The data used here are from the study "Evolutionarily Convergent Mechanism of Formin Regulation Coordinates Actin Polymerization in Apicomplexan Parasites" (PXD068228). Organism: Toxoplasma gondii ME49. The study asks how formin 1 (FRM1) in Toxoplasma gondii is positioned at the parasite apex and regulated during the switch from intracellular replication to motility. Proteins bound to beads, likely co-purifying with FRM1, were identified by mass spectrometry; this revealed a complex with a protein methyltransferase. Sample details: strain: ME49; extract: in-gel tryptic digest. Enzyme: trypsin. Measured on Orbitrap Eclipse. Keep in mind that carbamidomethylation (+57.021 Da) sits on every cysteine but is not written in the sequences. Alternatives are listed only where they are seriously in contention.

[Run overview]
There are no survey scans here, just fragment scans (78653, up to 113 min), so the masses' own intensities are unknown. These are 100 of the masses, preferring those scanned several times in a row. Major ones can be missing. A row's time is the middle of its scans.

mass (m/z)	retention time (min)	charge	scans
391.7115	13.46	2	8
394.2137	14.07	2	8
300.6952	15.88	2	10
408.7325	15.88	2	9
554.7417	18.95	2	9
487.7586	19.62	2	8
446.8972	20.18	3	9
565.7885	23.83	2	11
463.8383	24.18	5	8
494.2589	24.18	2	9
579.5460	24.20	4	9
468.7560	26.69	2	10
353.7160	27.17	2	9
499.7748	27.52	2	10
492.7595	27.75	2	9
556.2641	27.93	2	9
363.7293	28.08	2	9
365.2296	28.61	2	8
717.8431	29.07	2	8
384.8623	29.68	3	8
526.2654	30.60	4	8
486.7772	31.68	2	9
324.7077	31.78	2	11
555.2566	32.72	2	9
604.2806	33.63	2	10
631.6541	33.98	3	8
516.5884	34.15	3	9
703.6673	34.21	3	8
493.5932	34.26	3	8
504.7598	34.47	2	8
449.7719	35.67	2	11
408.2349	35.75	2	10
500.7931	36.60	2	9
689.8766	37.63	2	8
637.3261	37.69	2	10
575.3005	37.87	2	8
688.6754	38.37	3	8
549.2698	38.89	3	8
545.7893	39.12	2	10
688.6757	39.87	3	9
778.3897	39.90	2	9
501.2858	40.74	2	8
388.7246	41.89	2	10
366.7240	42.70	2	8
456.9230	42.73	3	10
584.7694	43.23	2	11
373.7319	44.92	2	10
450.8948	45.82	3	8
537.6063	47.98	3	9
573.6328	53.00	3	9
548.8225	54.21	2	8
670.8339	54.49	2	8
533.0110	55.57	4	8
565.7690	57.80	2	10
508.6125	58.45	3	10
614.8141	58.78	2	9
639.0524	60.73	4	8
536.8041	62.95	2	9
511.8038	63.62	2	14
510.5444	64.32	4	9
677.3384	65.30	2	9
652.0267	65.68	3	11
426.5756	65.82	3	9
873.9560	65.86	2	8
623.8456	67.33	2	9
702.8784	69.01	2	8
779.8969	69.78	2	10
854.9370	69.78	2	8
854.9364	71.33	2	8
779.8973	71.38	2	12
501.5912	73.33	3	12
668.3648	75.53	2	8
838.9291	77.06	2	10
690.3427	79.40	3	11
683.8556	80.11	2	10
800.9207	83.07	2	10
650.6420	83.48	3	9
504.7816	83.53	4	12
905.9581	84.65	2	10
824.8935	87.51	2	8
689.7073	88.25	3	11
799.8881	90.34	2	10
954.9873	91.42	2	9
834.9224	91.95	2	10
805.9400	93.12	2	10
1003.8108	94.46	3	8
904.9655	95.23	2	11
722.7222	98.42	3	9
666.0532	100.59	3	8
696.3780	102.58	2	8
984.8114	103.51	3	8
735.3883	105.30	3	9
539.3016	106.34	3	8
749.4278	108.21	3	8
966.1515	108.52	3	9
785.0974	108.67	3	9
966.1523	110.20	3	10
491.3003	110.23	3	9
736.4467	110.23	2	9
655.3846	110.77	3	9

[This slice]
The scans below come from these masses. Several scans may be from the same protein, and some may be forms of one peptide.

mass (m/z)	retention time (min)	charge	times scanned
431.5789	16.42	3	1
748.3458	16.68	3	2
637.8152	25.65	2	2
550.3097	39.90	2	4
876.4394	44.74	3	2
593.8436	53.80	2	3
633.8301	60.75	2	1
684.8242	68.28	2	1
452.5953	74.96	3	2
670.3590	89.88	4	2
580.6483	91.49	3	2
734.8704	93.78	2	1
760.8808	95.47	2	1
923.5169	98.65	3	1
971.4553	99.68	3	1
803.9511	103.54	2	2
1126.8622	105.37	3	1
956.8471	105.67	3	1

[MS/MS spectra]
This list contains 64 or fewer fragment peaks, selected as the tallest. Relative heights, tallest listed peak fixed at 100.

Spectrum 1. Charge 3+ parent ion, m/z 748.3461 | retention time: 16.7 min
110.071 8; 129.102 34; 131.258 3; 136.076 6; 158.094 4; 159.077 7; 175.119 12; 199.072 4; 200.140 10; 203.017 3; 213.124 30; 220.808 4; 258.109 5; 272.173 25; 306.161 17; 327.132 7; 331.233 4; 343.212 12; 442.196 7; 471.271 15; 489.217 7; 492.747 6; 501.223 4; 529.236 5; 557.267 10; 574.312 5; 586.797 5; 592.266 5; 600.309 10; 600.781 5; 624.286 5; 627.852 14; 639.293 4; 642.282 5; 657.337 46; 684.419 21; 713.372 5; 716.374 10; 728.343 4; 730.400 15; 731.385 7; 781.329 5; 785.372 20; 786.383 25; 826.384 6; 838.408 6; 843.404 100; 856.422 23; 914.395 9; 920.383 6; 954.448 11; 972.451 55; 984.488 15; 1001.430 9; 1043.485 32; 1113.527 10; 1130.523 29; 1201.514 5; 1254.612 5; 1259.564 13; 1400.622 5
Assigned peaks:
  175.119 y1+
  272.173 y2+
  343.212 y3+
  471.271 y4+
  600.309 y5+
  657.337 y6+
  786.383 y7+
  843.404 y8+
  972.451 y9+
  1043.485 y10+
  1130.523 y11+
  1259.564 y12+
  200.140 b2+
  785.372 b9+
  856.422 b10+
  984.488 b11+
  492.747 b11++
  1113.527 b12+
  557.267 b12++
  600.781 b13++
  1400.622 b15+
  158.094 y1-NH3+
  826.384 y8-NH3+
  954.448 y9-H2O+
  838.408 b10-H2O+
  592.266 b13-NH3++
  159.077 internal GT
  258.109 internal QE
  442.196 internal PGTGE
Top candidate: KAPGTGESGAQESAEGEGEQAPR
Estimated probability: 99%
Alternative assignments: none found
Protein: Transcription initiation factor TFIID subunit TAF5 (TAF5, S8FCN0)

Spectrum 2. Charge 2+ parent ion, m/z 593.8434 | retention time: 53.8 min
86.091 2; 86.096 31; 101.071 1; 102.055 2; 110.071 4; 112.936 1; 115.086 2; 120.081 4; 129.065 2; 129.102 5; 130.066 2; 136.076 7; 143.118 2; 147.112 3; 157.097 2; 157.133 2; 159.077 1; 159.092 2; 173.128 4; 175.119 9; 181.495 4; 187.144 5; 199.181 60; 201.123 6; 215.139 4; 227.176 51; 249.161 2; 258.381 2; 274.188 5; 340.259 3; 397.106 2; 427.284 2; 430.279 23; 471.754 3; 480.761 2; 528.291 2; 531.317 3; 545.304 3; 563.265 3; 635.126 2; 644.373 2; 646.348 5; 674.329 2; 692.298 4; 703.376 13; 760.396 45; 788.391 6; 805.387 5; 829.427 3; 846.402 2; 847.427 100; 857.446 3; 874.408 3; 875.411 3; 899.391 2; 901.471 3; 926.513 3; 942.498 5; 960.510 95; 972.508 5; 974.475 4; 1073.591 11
Assigned peaks:
  175.119 y1+
  274.188 y2+
  430.279 y4+
  545.304 y5+
  646.348 y6+
  703.376 y7+
  760.396 y8+
  847.427 y9+
  960.510 y10+
  480.761 y10++
  1073.591 y11+
  227.176 b2+
  340.259 b3+
  942.498 y10-H2O+
  471.754 y10-H2O++
  528.291 y11-H2O++
  199.181 a2+
  129.102 internal GV-CO
  157.097 internal GV
  159.077 internal GT
  173.128 internal LS-CO
  201.123 internal LS
  86.096 immonium L/I
Top candidate: ILLSGGTDGVVR
Estimated probability: 99%
Alternative assignments: none found
Protein: Transcription initiation factor TFIID subunit TAF5 (TAF5, S8FCN0)

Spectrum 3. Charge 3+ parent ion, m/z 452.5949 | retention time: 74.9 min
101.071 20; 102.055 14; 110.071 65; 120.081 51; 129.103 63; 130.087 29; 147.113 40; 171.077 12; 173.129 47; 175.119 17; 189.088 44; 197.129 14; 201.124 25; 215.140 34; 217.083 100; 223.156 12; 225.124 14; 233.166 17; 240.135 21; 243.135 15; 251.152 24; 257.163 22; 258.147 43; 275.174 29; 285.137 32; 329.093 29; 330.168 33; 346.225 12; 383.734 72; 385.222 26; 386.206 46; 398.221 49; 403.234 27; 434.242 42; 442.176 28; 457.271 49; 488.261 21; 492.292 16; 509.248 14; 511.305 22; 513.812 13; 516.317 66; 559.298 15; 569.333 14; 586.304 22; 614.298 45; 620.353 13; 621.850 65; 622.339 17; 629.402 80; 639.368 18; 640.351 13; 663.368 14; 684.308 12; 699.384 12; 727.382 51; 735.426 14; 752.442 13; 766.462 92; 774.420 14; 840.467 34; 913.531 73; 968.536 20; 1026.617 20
Assigned peaks:
  147.113 y1+
  275.174 y2+
  403.234 y3+
  516.317 y4+
  629.402 y5+
  766.462 y6+
  383.734 y6++
  913.531 y7+
  457.271 y7++
  1026.617 y8+
  513.812 y8++
  621.850 y10++
  201.124 b2+
  330.168 b3+
  727.382 b6+
  840.467 b7+
  129.103 y1-H2O+
  130.087 y1-NH3+
  257.163 y2-H2O+
  258.147 y2-NH3+
  385.222 y3-H2O+
  386.206 y3-NH3+
  569.333 y9-H2O++
  173.129 a2+
  699.384 a6+
  189.088 internal SE-CO
  215.140 internal EI-CO
  217.083 internal SE
  223.156 internal HL-CO
  225.124 internal EI-H2O
  243.135 internal EI
  251.152 internal HL
  285.137 internal FH
  398.221 internal IFH
  511.305 internal IFHL
  101.071 immonium Q
  102.055 immonium E
  110.071 immonium H
  120.081 immonium F
Top candidate: LSEIFHLLQQK
Estimated probability: 99%
Alternative assignments: none found
Protein: Transcription initiation factor TFIID subunit TAF5 (TAF5, S8FCN0)

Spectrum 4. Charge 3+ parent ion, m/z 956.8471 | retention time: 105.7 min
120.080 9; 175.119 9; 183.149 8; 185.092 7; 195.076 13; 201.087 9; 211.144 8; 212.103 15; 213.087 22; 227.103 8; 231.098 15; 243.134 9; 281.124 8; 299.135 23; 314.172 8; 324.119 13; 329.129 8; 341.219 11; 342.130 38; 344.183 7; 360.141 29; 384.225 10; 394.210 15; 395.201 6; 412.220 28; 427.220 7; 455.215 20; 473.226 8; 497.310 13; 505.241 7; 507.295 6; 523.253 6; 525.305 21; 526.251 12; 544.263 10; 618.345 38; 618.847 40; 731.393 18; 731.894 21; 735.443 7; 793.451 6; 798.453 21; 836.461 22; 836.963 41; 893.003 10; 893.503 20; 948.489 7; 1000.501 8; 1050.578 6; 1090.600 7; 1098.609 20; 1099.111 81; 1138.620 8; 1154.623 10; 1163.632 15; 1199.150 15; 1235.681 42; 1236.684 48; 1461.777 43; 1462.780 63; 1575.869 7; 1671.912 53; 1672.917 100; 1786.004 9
Assigned peaks:
  175.119 y1+
  798.453 y6+
  1138.620 y9+
  1235.681 y10+
  618.345 y10++
  1461.777 y12+
  731.393 y12++
  1671.912 y14+
  836.461 y14++
  893.003 y15++
  1098.609 y19++
  231.098 b2+
  360.141 b3+
  473.226 b4+
  544.263 b5+
  1154.623 y20-NH3++
  213.087 b2-H2O+
  342.130 b3-H2O+
  455.215 b4-H2O+
  526.251 b5-H2O+
  281.124 internal PNS-H2O
  299.135 internal PNS
  314.172 internal ELA
  344.183 internal TEL
  412.220 internal PNSL
  525.305 internal PNSLL
  120.080 immonium F
  618.847 y10++ isotope
  731.894 y12++ isotope
  836.963 y14++ isotope
  893.503 y15++ isotope
  1236.684 y10+ isotope
  1462.780 y12+ isotope
  1672.917 y14+ isotope
Top candidate: ETELAEPNSLLPLPEPPKDSFLLYR
Estimated probability: 90%
Alternative assignments: none found
Protein: Transcription initiation factor TFIID subunit TAF5 (TAF5, S8FCN0)

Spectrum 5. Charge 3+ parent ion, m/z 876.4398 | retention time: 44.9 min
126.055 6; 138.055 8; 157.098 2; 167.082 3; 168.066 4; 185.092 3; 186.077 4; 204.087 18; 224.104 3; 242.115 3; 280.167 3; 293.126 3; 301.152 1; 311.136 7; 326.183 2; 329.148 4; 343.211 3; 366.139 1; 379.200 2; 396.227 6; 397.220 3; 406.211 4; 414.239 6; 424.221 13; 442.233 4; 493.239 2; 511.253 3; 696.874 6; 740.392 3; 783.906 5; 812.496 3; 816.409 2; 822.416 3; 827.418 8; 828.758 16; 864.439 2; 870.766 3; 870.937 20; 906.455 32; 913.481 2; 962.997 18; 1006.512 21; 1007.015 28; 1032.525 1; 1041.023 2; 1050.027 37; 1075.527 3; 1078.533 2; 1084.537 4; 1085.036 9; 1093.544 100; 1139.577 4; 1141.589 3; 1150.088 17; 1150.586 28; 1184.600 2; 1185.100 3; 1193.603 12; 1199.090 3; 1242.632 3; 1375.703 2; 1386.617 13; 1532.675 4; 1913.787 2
Assigned peaks:
  343.211 y3+
  913.481 y9+
  1139.577 y11+
  696.874 y13++
  740.392 y14++
  783.906 y15++
  827.418 y16++
  870.937 y17++
  906.455 y18++
  962.997 y19++
  1006.512 y20++
  1050.027 y21++
  1093.544 y22++
  1150.088 y23++
  1193.603 y24++
  242.115 b3+
  329.148 b4+
  442.233 b5+
  816.409 b9+
  326.183 y3-NH3+
  397.220 y4-NH3+
  1375.703 y13-NH3+
  1041.023 y21-H2O++
  1084.537 y22-H2O++
  1085.036 y22-NH3++
  1141.589 y23-NH3++
  1184.600 y24-H2O++
  1185.100 y24-NH3++
  224.104 b3-H2O+
  311.136 b4-H2O+
  424.221 b5-H2O+
  511.253 b6-H2O+
  301.152 a4+
  414.239 a5+
  870.766 precursor-NH3+++
  157.098 internal PS-CO
  167.082 internal PS-H2O
  185.092 internal PS
  1007.015 y20++ isotope
  1150.586 y23++ isotope
Top candidate: SGPSLSSSLASSSSPRPEQTQAAAPAR
Estimated probability: 99%
Alternative assignments: none found
Protein: Transcription initiation factor TFIID subunit TAF5 (TAF5, S8FCN0)

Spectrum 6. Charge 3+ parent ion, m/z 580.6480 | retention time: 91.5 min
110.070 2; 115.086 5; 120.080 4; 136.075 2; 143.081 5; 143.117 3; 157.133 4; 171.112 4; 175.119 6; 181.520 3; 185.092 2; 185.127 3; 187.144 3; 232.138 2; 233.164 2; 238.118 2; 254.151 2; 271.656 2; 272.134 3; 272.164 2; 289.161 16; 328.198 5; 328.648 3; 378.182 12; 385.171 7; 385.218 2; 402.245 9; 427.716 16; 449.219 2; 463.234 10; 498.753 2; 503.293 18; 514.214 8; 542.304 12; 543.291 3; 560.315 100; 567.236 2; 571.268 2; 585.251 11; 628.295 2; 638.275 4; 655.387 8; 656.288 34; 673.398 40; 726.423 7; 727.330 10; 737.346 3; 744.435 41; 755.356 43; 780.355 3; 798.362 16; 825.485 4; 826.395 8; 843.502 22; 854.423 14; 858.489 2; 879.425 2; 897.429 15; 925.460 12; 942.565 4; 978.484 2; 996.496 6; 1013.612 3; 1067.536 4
Assigned peaks:
  175.119 y1+
  232.138 y2+
  289.161 y3+
  402.245 y4+
  503.293 y5+
  560.315 y6+
  673.398 y7+
  744.435 y8+
  843.502 y9+
  942.565 y10+
  1013.612 y11+
  143.081 b2+
  656.288 b7+
  727.330 b8+
  798.362 b9+
  897.429 b10+
  996.496 b11+
  1067.536 b12+
  272.134 y3-NH3+
  385.218 y4-NH3+
  542.304 y6-H2O+
  543.291 y6-NH3+
  271.656 y6-H2O++
  655.387 y7-H2O+
  328.198 y7-H2O++
  726.423 y8-H2O+
  825.485 y9-H2O+
  638.275 b7-H2O+
  780.355 b9-H2O+
  879.425 b10-H2O+
  978.484 b11-H2O+
  115.086 a2+
  628.295 a7+
  143.117 internal AV-CO
  157.133 internal AL-CO
  171.112 internal AV
  185.092 internal PS
  185.127 internal AL
  385.171 internal PSAE
  514.214 internal PSAEE
  585.251 internal PSAEEA
Top candidate: AAPSAEEAAVVALGTLGGR
Estimated probability: 99%
Alternative assignments: none found
Protein: Transcription initiation factor TFIID subunit TAF5 (TAF5, S8FCN0)

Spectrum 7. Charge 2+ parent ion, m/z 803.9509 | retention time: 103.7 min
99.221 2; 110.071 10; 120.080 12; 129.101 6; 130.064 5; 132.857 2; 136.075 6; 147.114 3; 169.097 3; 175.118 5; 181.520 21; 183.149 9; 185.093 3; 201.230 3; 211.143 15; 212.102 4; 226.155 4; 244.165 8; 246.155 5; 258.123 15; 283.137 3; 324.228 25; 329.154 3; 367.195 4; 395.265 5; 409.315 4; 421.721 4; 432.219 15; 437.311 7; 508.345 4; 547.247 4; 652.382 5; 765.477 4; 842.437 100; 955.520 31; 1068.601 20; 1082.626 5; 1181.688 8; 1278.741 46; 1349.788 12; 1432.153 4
Assigned peaks:
  175.118 y1+
  246.155 y2+
  432.219 y4+
  547.247 y5+
  842.437 y8+
  421.721 y8++
  955.520 y9+
  1068.601 y10+
  1181.688 y11+
  1278.741 y12+
  1349.788 y13+
  258.123 b2+
  652.382 b6+
  169.097 internal AP
  183.149 internal PL-CO
  211.143 internal PL
  324.228 internal PLL
  395.265 internal APLL
  437.311 internal PLLL
Top candidate: AWAPLLLPVVDGEAR
Estimated probability: 99%
Alternative assignments: none found
Protein: Transcription initiation factor TFIID subunit TAF5 (TAF5, S8FCN0)

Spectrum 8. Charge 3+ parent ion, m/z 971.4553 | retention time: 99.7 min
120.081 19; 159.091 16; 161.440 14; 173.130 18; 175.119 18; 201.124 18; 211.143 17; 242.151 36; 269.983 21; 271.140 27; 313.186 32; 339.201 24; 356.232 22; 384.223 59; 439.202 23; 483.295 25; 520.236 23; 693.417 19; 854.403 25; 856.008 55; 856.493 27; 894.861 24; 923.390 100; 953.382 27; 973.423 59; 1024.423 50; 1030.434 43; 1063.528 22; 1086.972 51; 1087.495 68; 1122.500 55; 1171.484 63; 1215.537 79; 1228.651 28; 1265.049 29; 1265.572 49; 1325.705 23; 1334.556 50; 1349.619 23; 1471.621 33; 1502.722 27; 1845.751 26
Assigned peaks:
  175.119 y1+
  520.236 y4+
  953.382 y9+
  1024.423 y10+
  1171.484 y11+
  1334.556 y12+
  1471.621 y13+
  894.861 y16++
  1845.751 y17+
  923.390 y17++
  1030.434 y19++
  1086.972 y20++
  1122.500 y21++
  1215.537 y22++
  1265.049 y23++
  242.151 b3+
  313.186 b4+
  384.223 b5+
  483.295 b6+
  356.232 a5+
  120.081 immonium F
  159.091 immonium W
Top candidate: GALAAVWALDVGPYGHYFASGSSDNCAR
Estimated probability: 99%
Alternative assignments: none found
Protein: Transcription initiation factor TFIID subunit TAF5 (TAF5, S8FCN0)

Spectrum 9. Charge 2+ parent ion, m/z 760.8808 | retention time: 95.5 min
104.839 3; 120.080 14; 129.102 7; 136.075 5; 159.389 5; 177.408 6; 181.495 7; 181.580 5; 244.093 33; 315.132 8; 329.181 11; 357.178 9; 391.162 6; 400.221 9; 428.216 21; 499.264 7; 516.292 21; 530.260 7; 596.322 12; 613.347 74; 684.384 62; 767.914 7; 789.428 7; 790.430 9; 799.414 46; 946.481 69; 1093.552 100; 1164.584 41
Assigned peaks:
  516.292 y4+
  613.347 y5+
  684.384 y6+
  799.414 y7+
  946.481 y8+
  1093.552 y9+
  1164.584 y10+
  244.093 b3+
  357.178 b4+
  428.216 b5+
  499.264 y4-NH3+
  596.322 y5-NH3+
  329.181 a4+
  400.221 a5+
  120.080 immonium F
Top candidate: AGDLAFFDAPPPFR
Estimated probability: 99%
Alternative assignments: none found
Protein: Transcription initiation factor TFIID subunit TAF5 (TAF5, S8FCN0)

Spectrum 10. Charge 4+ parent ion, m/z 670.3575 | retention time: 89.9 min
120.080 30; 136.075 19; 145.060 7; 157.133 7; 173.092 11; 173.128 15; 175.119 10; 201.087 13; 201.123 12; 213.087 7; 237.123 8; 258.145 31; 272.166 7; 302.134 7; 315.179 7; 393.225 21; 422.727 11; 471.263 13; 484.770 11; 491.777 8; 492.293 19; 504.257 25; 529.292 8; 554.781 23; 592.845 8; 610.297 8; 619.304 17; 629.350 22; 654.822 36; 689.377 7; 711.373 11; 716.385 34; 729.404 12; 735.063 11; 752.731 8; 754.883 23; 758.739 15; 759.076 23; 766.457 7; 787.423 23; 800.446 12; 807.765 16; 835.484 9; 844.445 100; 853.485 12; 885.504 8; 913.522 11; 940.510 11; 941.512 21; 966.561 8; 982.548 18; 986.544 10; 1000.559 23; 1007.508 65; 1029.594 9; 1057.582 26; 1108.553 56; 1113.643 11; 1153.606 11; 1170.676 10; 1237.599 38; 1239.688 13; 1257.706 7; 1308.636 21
Assigned peaks:
  175.119 y1+
  393.225 y3+
  492.293 y4+
  629.350 y5+
  315.179 y5++
  716.385 y6+
  787.423 y7+
  844.445 y8+
  422.727 y8++
  1007.508 y9+
  504.257 y9++
  1108.553 y10+
  554.781 y10++
  1237.599 y11+
  619.304 y11++
  1308.636 y12+
  654.822 y12++
  711.373 y13++
  754.883 y14++
  735.063 y21+++
  758.739 y22+++
  807.765 y23+++
  145.060 b2+
  258.145 b3+
  689.377 b7+
  885.504 b9+
  986.544 b10+
  1057.582 b11+
  529.292 b11++
  1170.676 b12+
  1257.706 b13+
  610.297 y11-H2O++
  484.770 b10-H2O++
  1239.688 b13-H2O+
  1029.594 a11+
  173.092 internal TA
  173.128 internal VT-CO
  201.087 internal AE
  201.123 internal VT
  302.134 internal AET
  120.080 immonium F
  136.075 immonium Y
  759.076 y22+++ isotope
Top candidate: SGLFAGRPVTALSLAETYGASHVAFR
Estimated probability: 99%
Alternative assignments: none found
Protein: Transcription initiation factor TFIID subunit TAF5 (TAF5, S8FCN0)

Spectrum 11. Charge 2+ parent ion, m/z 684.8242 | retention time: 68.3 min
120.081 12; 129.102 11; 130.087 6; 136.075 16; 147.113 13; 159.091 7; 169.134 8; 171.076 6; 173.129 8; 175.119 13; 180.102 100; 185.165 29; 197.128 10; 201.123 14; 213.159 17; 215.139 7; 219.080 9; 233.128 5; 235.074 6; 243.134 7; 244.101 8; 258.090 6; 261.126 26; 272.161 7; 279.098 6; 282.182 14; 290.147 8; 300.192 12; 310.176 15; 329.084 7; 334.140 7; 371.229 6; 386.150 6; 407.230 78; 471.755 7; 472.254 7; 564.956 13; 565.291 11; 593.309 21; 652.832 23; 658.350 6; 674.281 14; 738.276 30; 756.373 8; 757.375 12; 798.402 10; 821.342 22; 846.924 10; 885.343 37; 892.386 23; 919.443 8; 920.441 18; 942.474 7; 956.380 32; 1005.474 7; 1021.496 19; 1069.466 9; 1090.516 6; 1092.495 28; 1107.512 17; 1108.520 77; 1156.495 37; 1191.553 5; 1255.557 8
Assigned peaks:
  175.119 y1+
  290.147 y2+
  738.276 y6+
  885.343 y7+
  956.380 y8+
  1069.466 y9+
  1156.495 y10+
  213.159 b2+
  300.192 b3+
  821.342 y7-CH4SO+
  892.386 y8-CH4SO+
  1092.495 y10-CH4SO+
  282.182 b3-H2O+
  185.165 a2+
  652.832 precursor-CH4SO++
  272.161 internal SLA
  334.140 internal FGE
  120.081 immonium F
Top candidate: VLSLAFGEM(+15.99)DDR
Estimated probability: 99%
Alternative assignments: none found
Protein: Transcription initiation factor TFIID subunit TAF5 (TAF5, S8FCN0)
Probable co-eluting peptide: LM(+15.99)STYYWPYK, 2+, precursor 684.32. Ions: y1+ 147.113, b2+ 261.126, y2+ 310.176, y3+ 407.230, y4+ 593.309, y5+ 756.373, y6+ 919.443, y8+ 1107.512

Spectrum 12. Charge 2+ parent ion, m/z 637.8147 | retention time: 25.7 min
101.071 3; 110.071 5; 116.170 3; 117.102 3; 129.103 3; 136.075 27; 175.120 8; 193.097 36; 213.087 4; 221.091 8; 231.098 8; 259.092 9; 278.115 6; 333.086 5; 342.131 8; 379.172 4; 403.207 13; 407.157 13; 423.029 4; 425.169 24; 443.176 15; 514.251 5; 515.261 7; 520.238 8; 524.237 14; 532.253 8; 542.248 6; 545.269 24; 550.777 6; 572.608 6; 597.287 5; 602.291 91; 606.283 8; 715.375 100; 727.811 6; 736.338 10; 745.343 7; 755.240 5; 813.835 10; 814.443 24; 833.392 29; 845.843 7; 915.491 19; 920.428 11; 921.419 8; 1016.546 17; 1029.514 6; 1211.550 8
Assigned peaks:
  175.120 y1+
  545.269 y5+
  602.291 y6+
  715.375 y7+
  814.443 y8+
  915.491 y9+
  1016.546 y10+
  259.092 b2+
  342.131 b3-H2O+
  443.176 b4-H2O+
  542.248 b5-H2O+
  231.098 a2+
Top candidate: EETTVIGPSGER
Estimated probability: 99%
Alternative assignments: none found
Protein: Transcription initiation factor TFIID subunit TAF5 (TAF5, S8FCN0)

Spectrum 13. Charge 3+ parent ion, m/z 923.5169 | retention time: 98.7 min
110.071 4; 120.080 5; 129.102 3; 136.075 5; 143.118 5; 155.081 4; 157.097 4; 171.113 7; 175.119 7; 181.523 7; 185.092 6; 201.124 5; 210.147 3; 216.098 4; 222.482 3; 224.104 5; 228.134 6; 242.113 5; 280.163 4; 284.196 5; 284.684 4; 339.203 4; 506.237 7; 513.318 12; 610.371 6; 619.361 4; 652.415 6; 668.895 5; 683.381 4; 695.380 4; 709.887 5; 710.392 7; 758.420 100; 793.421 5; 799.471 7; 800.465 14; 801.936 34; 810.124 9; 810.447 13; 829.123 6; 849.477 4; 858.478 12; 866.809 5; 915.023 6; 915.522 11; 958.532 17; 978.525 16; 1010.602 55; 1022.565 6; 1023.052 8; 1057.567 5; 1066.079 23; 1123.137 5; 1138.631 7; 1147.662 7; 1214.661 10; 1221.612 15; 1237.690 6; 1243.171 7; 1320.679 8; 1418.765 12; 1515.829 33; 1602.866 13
Assigned peaks:
  175.119 y1+
  513.318 y5+
  800.465 y8+
  1010.602 y10+
  1147.662 y11+
  1418.765 y14+
  709.887 y14++
  1515.829 y15+
  758.420 y15++
  1602.866 y16+
  801.936 y16++
  858.478 y17++
  915.023 y18++
  958.532 y19++
  1022.565 y20++
  1066.079 y21++
  1214.661 y24++
  1243.171 y25++
  829.123 y25+++
  866.809 y26+++
  171.113 b2+
  284.196 b3+
  793.421 y16-NH3++
  849.477 y17-H2O++
  1057.567 y21-NH3++
  143.118 a2+
  155.081 internal GP
  157.097 internal PS-CO
  185.092 internal PS
  201.124 internal SL
  216.098 internal SQ
  224.104 internal GPS-H2O
  242.113 internal GPS
  339.203 internal LPAG
  506.237 internal PPSSH
  110.071 immonium H
  710.392 y14++ isotope
  915.522 y18++ isotope
Top candidate: GLLGPSLSQSLLSPPSSHPLSSLPAGLR
Estimated probability: 99%
Alternative assignments: none found
Protein: Transcription initiation factor TFIID subunit TAF5 (TAF5, S8FCN0)

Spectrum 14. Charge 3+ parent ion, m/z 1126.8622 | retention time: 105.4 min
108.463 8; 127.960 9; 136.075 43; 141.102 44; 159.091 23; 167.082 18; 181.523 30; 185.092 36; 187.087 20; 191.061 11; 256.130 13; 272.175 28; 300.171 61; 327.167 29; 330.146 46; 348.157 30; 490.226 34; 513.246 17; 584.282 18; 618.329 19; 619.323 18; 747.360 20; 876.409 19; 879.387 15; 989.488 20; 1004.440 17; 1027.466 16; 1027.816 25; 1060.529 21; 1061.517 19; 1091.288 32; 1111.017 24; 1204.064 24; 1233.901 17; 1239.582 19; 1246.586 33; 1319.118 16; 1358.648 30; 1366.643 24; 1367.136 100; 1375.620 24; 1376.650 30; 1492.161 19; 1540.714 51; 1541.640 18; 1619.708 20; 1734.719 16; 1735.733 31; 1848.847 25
Assigned peaks:
  490.226 y4+
  618.329 y5+
  747.360 y6+
  876.409 y7+
  989.488 y8+
  1060.529 y9+
  1246.586 y11+
  1375.620 y12+
  1619.708 y14+
  1734.719 y15+
  1366.643 y25++
  300.171 b2+
  272.175 a2+
  256.130 internal PSA
  327.167 internal PSAA
  330.146 internal PSY-H2O
  348.157 internal PSY
  513.246 internal PSAAW
  584.282 internal PSAAWA
  136.075 immonium Y
  159.091 immonium W
  1735.733 y15+ isotope
Top candidate: LWPSYPSAAWASTLLDEDEGEALEEKGEER
Estimated probability: 90%
Alternative assignments: none found
Protein: Transcription initiation factor TFIID subunit TAF5 (TAF5, S8FCN0)

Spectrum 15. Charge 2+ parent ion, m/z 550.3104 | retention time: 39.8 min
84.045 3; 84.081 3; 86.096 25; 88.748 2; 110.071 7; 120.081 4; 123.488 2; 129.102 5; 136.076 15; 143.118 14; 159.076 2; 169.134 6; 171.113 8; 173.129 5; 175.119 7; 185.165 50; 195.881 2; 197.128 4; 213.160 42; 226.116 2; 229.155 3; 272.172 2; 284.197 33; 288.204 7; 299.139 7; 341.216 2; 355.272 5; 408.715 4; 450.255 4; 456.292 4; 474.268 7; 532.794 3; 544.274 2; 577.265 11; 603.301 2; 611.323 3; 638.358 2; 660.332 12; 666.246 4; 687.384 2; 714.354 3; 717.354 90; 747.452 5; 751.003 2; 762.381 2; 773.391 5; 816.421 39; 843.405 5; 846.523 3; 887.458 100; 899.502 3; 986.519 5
Assigned peaks:
  175.119 y1+
  288.204 y2+
  474.268 y4+
  660.332 y6+
  717.354 y7+
  816.421 y8+
  408.715 y8++
  887.458 y9+
  986.519 y10+
  213.160 b2+
  284.197 b3+
  185.165 a2+
  143.118 internal VA-CO
  171.113 internal VA
  84.045 immonium E-H2O
  86.096 immonium L/I
Top candidate: LVAVGGEGEIR
Estimated probability: 99%
Alternative assignments: none found
Protein: Transcription initiation factor TFIID subunit TAF5 (TAF5, S8FCN0)

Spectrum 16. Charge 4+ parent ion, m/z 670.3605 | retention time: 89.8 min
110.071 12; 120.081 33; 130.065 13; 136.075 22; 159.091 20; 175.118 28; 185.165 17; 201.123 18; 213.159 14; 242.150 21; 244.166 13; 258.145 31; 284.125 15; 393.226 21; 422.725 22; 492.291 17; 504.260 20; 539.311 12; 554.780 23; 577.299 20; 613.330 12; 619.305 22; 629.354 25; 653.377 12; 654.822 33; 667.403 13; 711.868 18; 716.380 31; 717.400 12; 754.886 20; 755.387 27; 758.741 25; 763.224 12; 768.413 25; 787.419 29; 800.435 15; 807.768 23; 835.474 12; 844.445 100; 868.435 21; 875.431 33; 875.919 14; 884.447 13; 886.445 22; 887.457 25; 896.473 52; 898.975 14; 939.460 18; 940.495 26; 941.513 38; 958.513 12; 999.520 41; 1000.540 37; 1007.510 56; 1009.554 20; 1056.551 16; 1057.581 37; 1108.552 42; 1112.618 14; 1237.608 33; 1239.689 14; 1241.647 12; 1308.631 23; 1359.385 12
The same precursor as scan 10 and at about the same time. Recurring here: scan 10's y10++, y11+, y11++, y12+, y12++, y14++, y22+++ and y23+++.
Assigned peaks:
  175.118 y1+
  393.226 y3+
  492.291 y4+
  629.354 y5+
  716.380 y6+
  787.419 y7+
  844.445 y8+
  422.725 y8++
  1007.510 y9+
  504.260 y9++
  1108.552 y10+
  554.780 y10++
  1237.608 y11+
  619.305 y11++
  1308.631 y12+
  654.822 y12++
  754.886 y14++
  758.741 y22+++
  807.768 y23+++
  258.145 b3+
  1057.581 b11+
  768.413 b8-H2O+
  1239.689 b13-H2O+
  201.123 internal VT
  110.071 immonium H
  120.081 immonium F
  136.075 immonium Y
  755.387 y14++ isotope
Top candidate: SGLFAGRPVTALSLAETYGASHVAFR
Estimated probability: 99%
Alternative assignments: none found
Protein: Transcription initiation factor TFIID subunit TAF5 (TAF5, S8FCN0)

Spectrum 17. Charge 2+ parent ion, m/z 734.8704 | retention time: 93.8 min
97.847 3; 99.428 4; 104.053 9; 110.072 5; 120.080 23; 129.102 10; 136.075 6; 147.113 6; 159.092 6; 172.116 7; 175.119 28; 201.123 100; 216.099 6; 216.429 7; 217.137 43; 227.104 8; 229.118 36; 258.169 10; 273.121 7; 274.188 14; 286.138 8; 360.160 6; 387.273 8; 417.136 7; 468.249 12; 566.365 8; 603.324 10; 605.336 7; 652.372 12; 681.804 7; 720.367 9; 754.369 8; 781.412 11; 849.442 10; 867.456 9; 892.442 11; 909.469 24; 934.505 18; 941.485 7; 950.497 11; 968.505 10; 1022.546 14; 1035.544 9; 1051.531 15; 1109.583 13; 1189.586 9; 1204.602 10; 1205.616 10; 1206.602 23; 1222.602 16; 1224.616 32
Assigned peaks:
  147.113 y1+
  468.249 y4+
  652.372 y6+
  781.412 y7+
  909.469 y8+
  1022.546 y9+
  1109.583 y10+
  1224.616 y11+
  360.160 b3+
  129.102 y1-H2O+
  892.442 y8-NH3+
  1206.602 y11-H2O+
  217.137 a2+
  104.053 immonium M
  120.080 immonium F
Top candidate: MLDSLQEAISSFK
Estimated probability: 99%
Alternative assignments: none found
Protein: Transcription initiation factor TFIID subunit TAF5 (TAF5, S8FCN0)

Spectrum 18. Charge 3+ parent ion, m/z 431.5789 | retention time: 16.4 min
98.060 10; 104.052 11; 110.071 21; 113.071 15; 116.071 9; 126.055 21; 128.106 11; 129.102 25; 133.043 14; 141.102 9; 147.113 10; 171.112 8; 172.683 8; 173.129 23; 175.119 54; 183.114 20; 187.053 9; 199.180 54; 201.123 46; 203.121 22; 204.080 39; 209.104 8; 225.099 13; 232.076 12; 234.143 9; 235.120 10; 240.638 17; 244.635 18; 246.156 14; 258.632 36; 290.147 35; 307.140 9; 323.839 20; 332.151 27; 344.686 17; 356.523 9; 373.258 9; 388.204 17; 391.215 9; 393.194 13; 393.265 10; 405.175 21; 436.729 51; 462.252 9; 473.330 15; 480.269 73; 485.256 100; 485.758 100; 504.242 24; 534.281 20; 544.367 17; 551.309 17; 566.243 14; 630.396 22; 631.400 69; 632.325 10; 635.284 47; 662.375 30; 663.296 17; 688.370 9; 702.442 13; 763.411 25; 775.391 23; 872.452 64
Assigned peaks:
  175.119 y1+
  246.156 y2+
  480.269 y4+
  240.638 y4++
  551.309 y5+
  688.370 y6+
  344.686 y6++
  775.391 y7+
  388.204 y7++
  872.452 y8+
  436.729 y8++
  485.256 y9++
  323.839 y9+++
  534.281 y5-NH3+
  199.180 a2+
  110.071 immonium H
  485.758 y9++ isotope
Top candidate: LLPPPSHAPHAR
Estimated probability: 99%
Alternative assignments: none found
Protein: Transcription initiation factor TFIID subunit TAF5 (TAF5, S8FCN0)

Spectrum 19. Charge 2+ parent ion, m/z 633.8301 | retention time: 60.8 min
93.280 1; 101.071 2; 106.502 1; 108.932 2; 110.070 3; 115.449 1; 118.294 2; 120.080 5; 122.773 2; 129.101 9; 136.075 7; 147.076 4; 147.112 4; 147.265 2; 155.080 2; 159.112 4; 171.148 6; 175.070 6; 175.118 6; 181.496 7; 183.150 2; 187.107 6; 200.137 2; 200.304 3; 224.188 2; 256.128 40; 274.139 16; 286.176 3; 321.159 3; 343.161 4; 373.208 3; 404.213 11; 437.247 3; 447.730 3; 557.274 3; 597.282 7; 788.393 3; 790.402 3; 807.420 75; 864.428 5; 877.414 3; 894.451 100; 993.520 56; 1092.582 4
Assigned peaks:
  175.118 y1+
  437.247 y3+
  597.282 y4+
  807.420 y6+
  404.213 y6++
  894.451 y7+
  447.730 y7++
  993.520 y8+
  1092.582 y9+
  175.070 b2+
  274.139 b3+
  373.208 b4+
  321.159 y2-NH3+
  877.414 y7-NH3+
  256.128 b3-H2O+
  147.076 a2+
  159.112 internal SV-CO
  187.107 internal SV
  286.176 internal SVV
  136.075 immonium Y
Top candidate: SSVVSPLCVYR
Estimated probability: 99%
Alternative assignments: none found
Protein: Transcription initiation factor TFIID subunit TAF5 (TAF5, S8FCN0)

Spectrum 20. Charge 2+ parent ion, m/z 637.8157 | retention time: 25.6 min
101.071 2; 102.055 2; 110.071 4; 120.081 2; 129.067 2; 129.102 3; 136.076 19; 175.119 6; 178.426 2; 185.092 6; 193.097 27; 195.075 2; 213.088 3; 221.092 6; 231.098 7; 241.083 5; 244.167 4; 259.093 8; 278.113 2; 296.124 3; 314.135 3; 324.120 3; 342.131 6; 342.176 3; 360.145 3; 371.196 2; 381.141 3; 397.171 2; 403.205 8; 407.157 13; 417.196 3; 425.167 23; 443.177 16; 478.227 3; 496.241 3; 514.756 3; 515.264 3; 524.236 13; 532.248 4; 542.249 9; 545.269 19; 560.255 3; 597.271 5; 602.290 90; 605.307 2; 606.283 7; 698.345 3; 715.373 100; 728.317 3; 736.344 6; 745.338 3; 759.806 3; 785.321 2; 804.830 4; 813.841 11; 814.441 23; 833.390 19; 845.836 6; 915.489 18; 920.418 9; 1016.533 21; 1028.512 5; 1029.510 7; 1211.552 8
Same precursor as scan 12 and at about the same time. Shared peaks include scan 12's b2+, y1+, y5+, y6+, y7+, y8+, y9+ and y10+.
Assigned peaks:
  175.119 y1+
  545.269 y5+
  602.290 y6+
  715.373 y7+
  814.441 y8+
  915.489 y9+
  1016.533 y10+
  259.093 b2+
  560.255 b5+
  698.345 y7-NH3+
  241.083 b2-H2O+
  342.131 b3-H2O+
  443.177 b4-H2O+
  542.249 b5-H2O+
  102.055 a1+
  231.098 a2+
  185.092 internal PS
Top candidate: EETTVIGPSGER
Estimated probability: 99%
Alternative assignments: none found
Protein: Transcription initiation factor TFIID subunit TAF5 (TAF5, S8FCN0)

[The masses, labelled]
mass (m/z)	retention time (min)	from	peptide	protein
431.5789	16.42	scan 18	LLPPPSHAPHAR	TAF5
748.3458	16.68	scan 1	KAPGTGESGAQESAEGEGEQAPR	TAF5
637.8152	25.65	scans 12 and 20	EETTVIGPSGER	TAF5
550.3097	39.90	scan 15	LVAVGGEGEIR	TAF5
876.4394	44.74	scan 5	SGPSLSSSLASSSSPRPEQTQAAAPAR	TAF5
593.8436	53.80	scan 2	ILLSGGTDGVVR	TAF5
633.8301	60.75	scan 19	SSVVSPLCVYR	TAF5
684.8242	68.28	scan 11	VLSLAFGEM(+15.99)DDR	TAF5
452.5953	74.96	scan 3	LSEIFHLLQQK	TAF5
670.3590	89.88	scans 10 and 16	SGLFAGRPVTALSLAETYGASHVAFR	TAF5
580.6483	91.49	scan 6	AAPSAEEAAVVALGTLGGR	TAF5
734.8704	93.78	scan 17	MLDSLQEAISSFK	TAF5
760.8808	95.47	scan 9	AGDLAFFDAPPPFR	TAF5
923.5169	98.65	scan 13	GLLGPSLSQSLLSPPSSHPLSSLPAGLR	TAF5
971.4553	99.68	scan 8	GALAAVWALDVGPYGHYFASGSSDNCAR	TAF5
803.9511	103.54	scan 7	AWAPLLLPVVDGEAR	TAF5
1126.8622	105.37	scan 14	LWPSYPSAAWASTLLDEDEGEALEEKGEER	TAF5
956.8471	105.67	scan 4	ETELAEPNSLLPLPEPPKDSFLLYR	TAF5

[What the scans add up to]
- Scans 1, 2, 3, 4, 5, 6, 7, 8, 9, 10, 11, 12, 13, 14, 15, 16, 17, 18, 19 and 20: 18 peptides of Transcription initiation factor TFIID subunit TAF5 (TAF5, S8FCN0). These scans cover residues 103-113, 120-178, 325-336, 342-369, 388-401, 443-454, 468-492, 539-549, 658-711, 715-737, 748-786, 842-856 and 1044-1069 of its 1094 residues.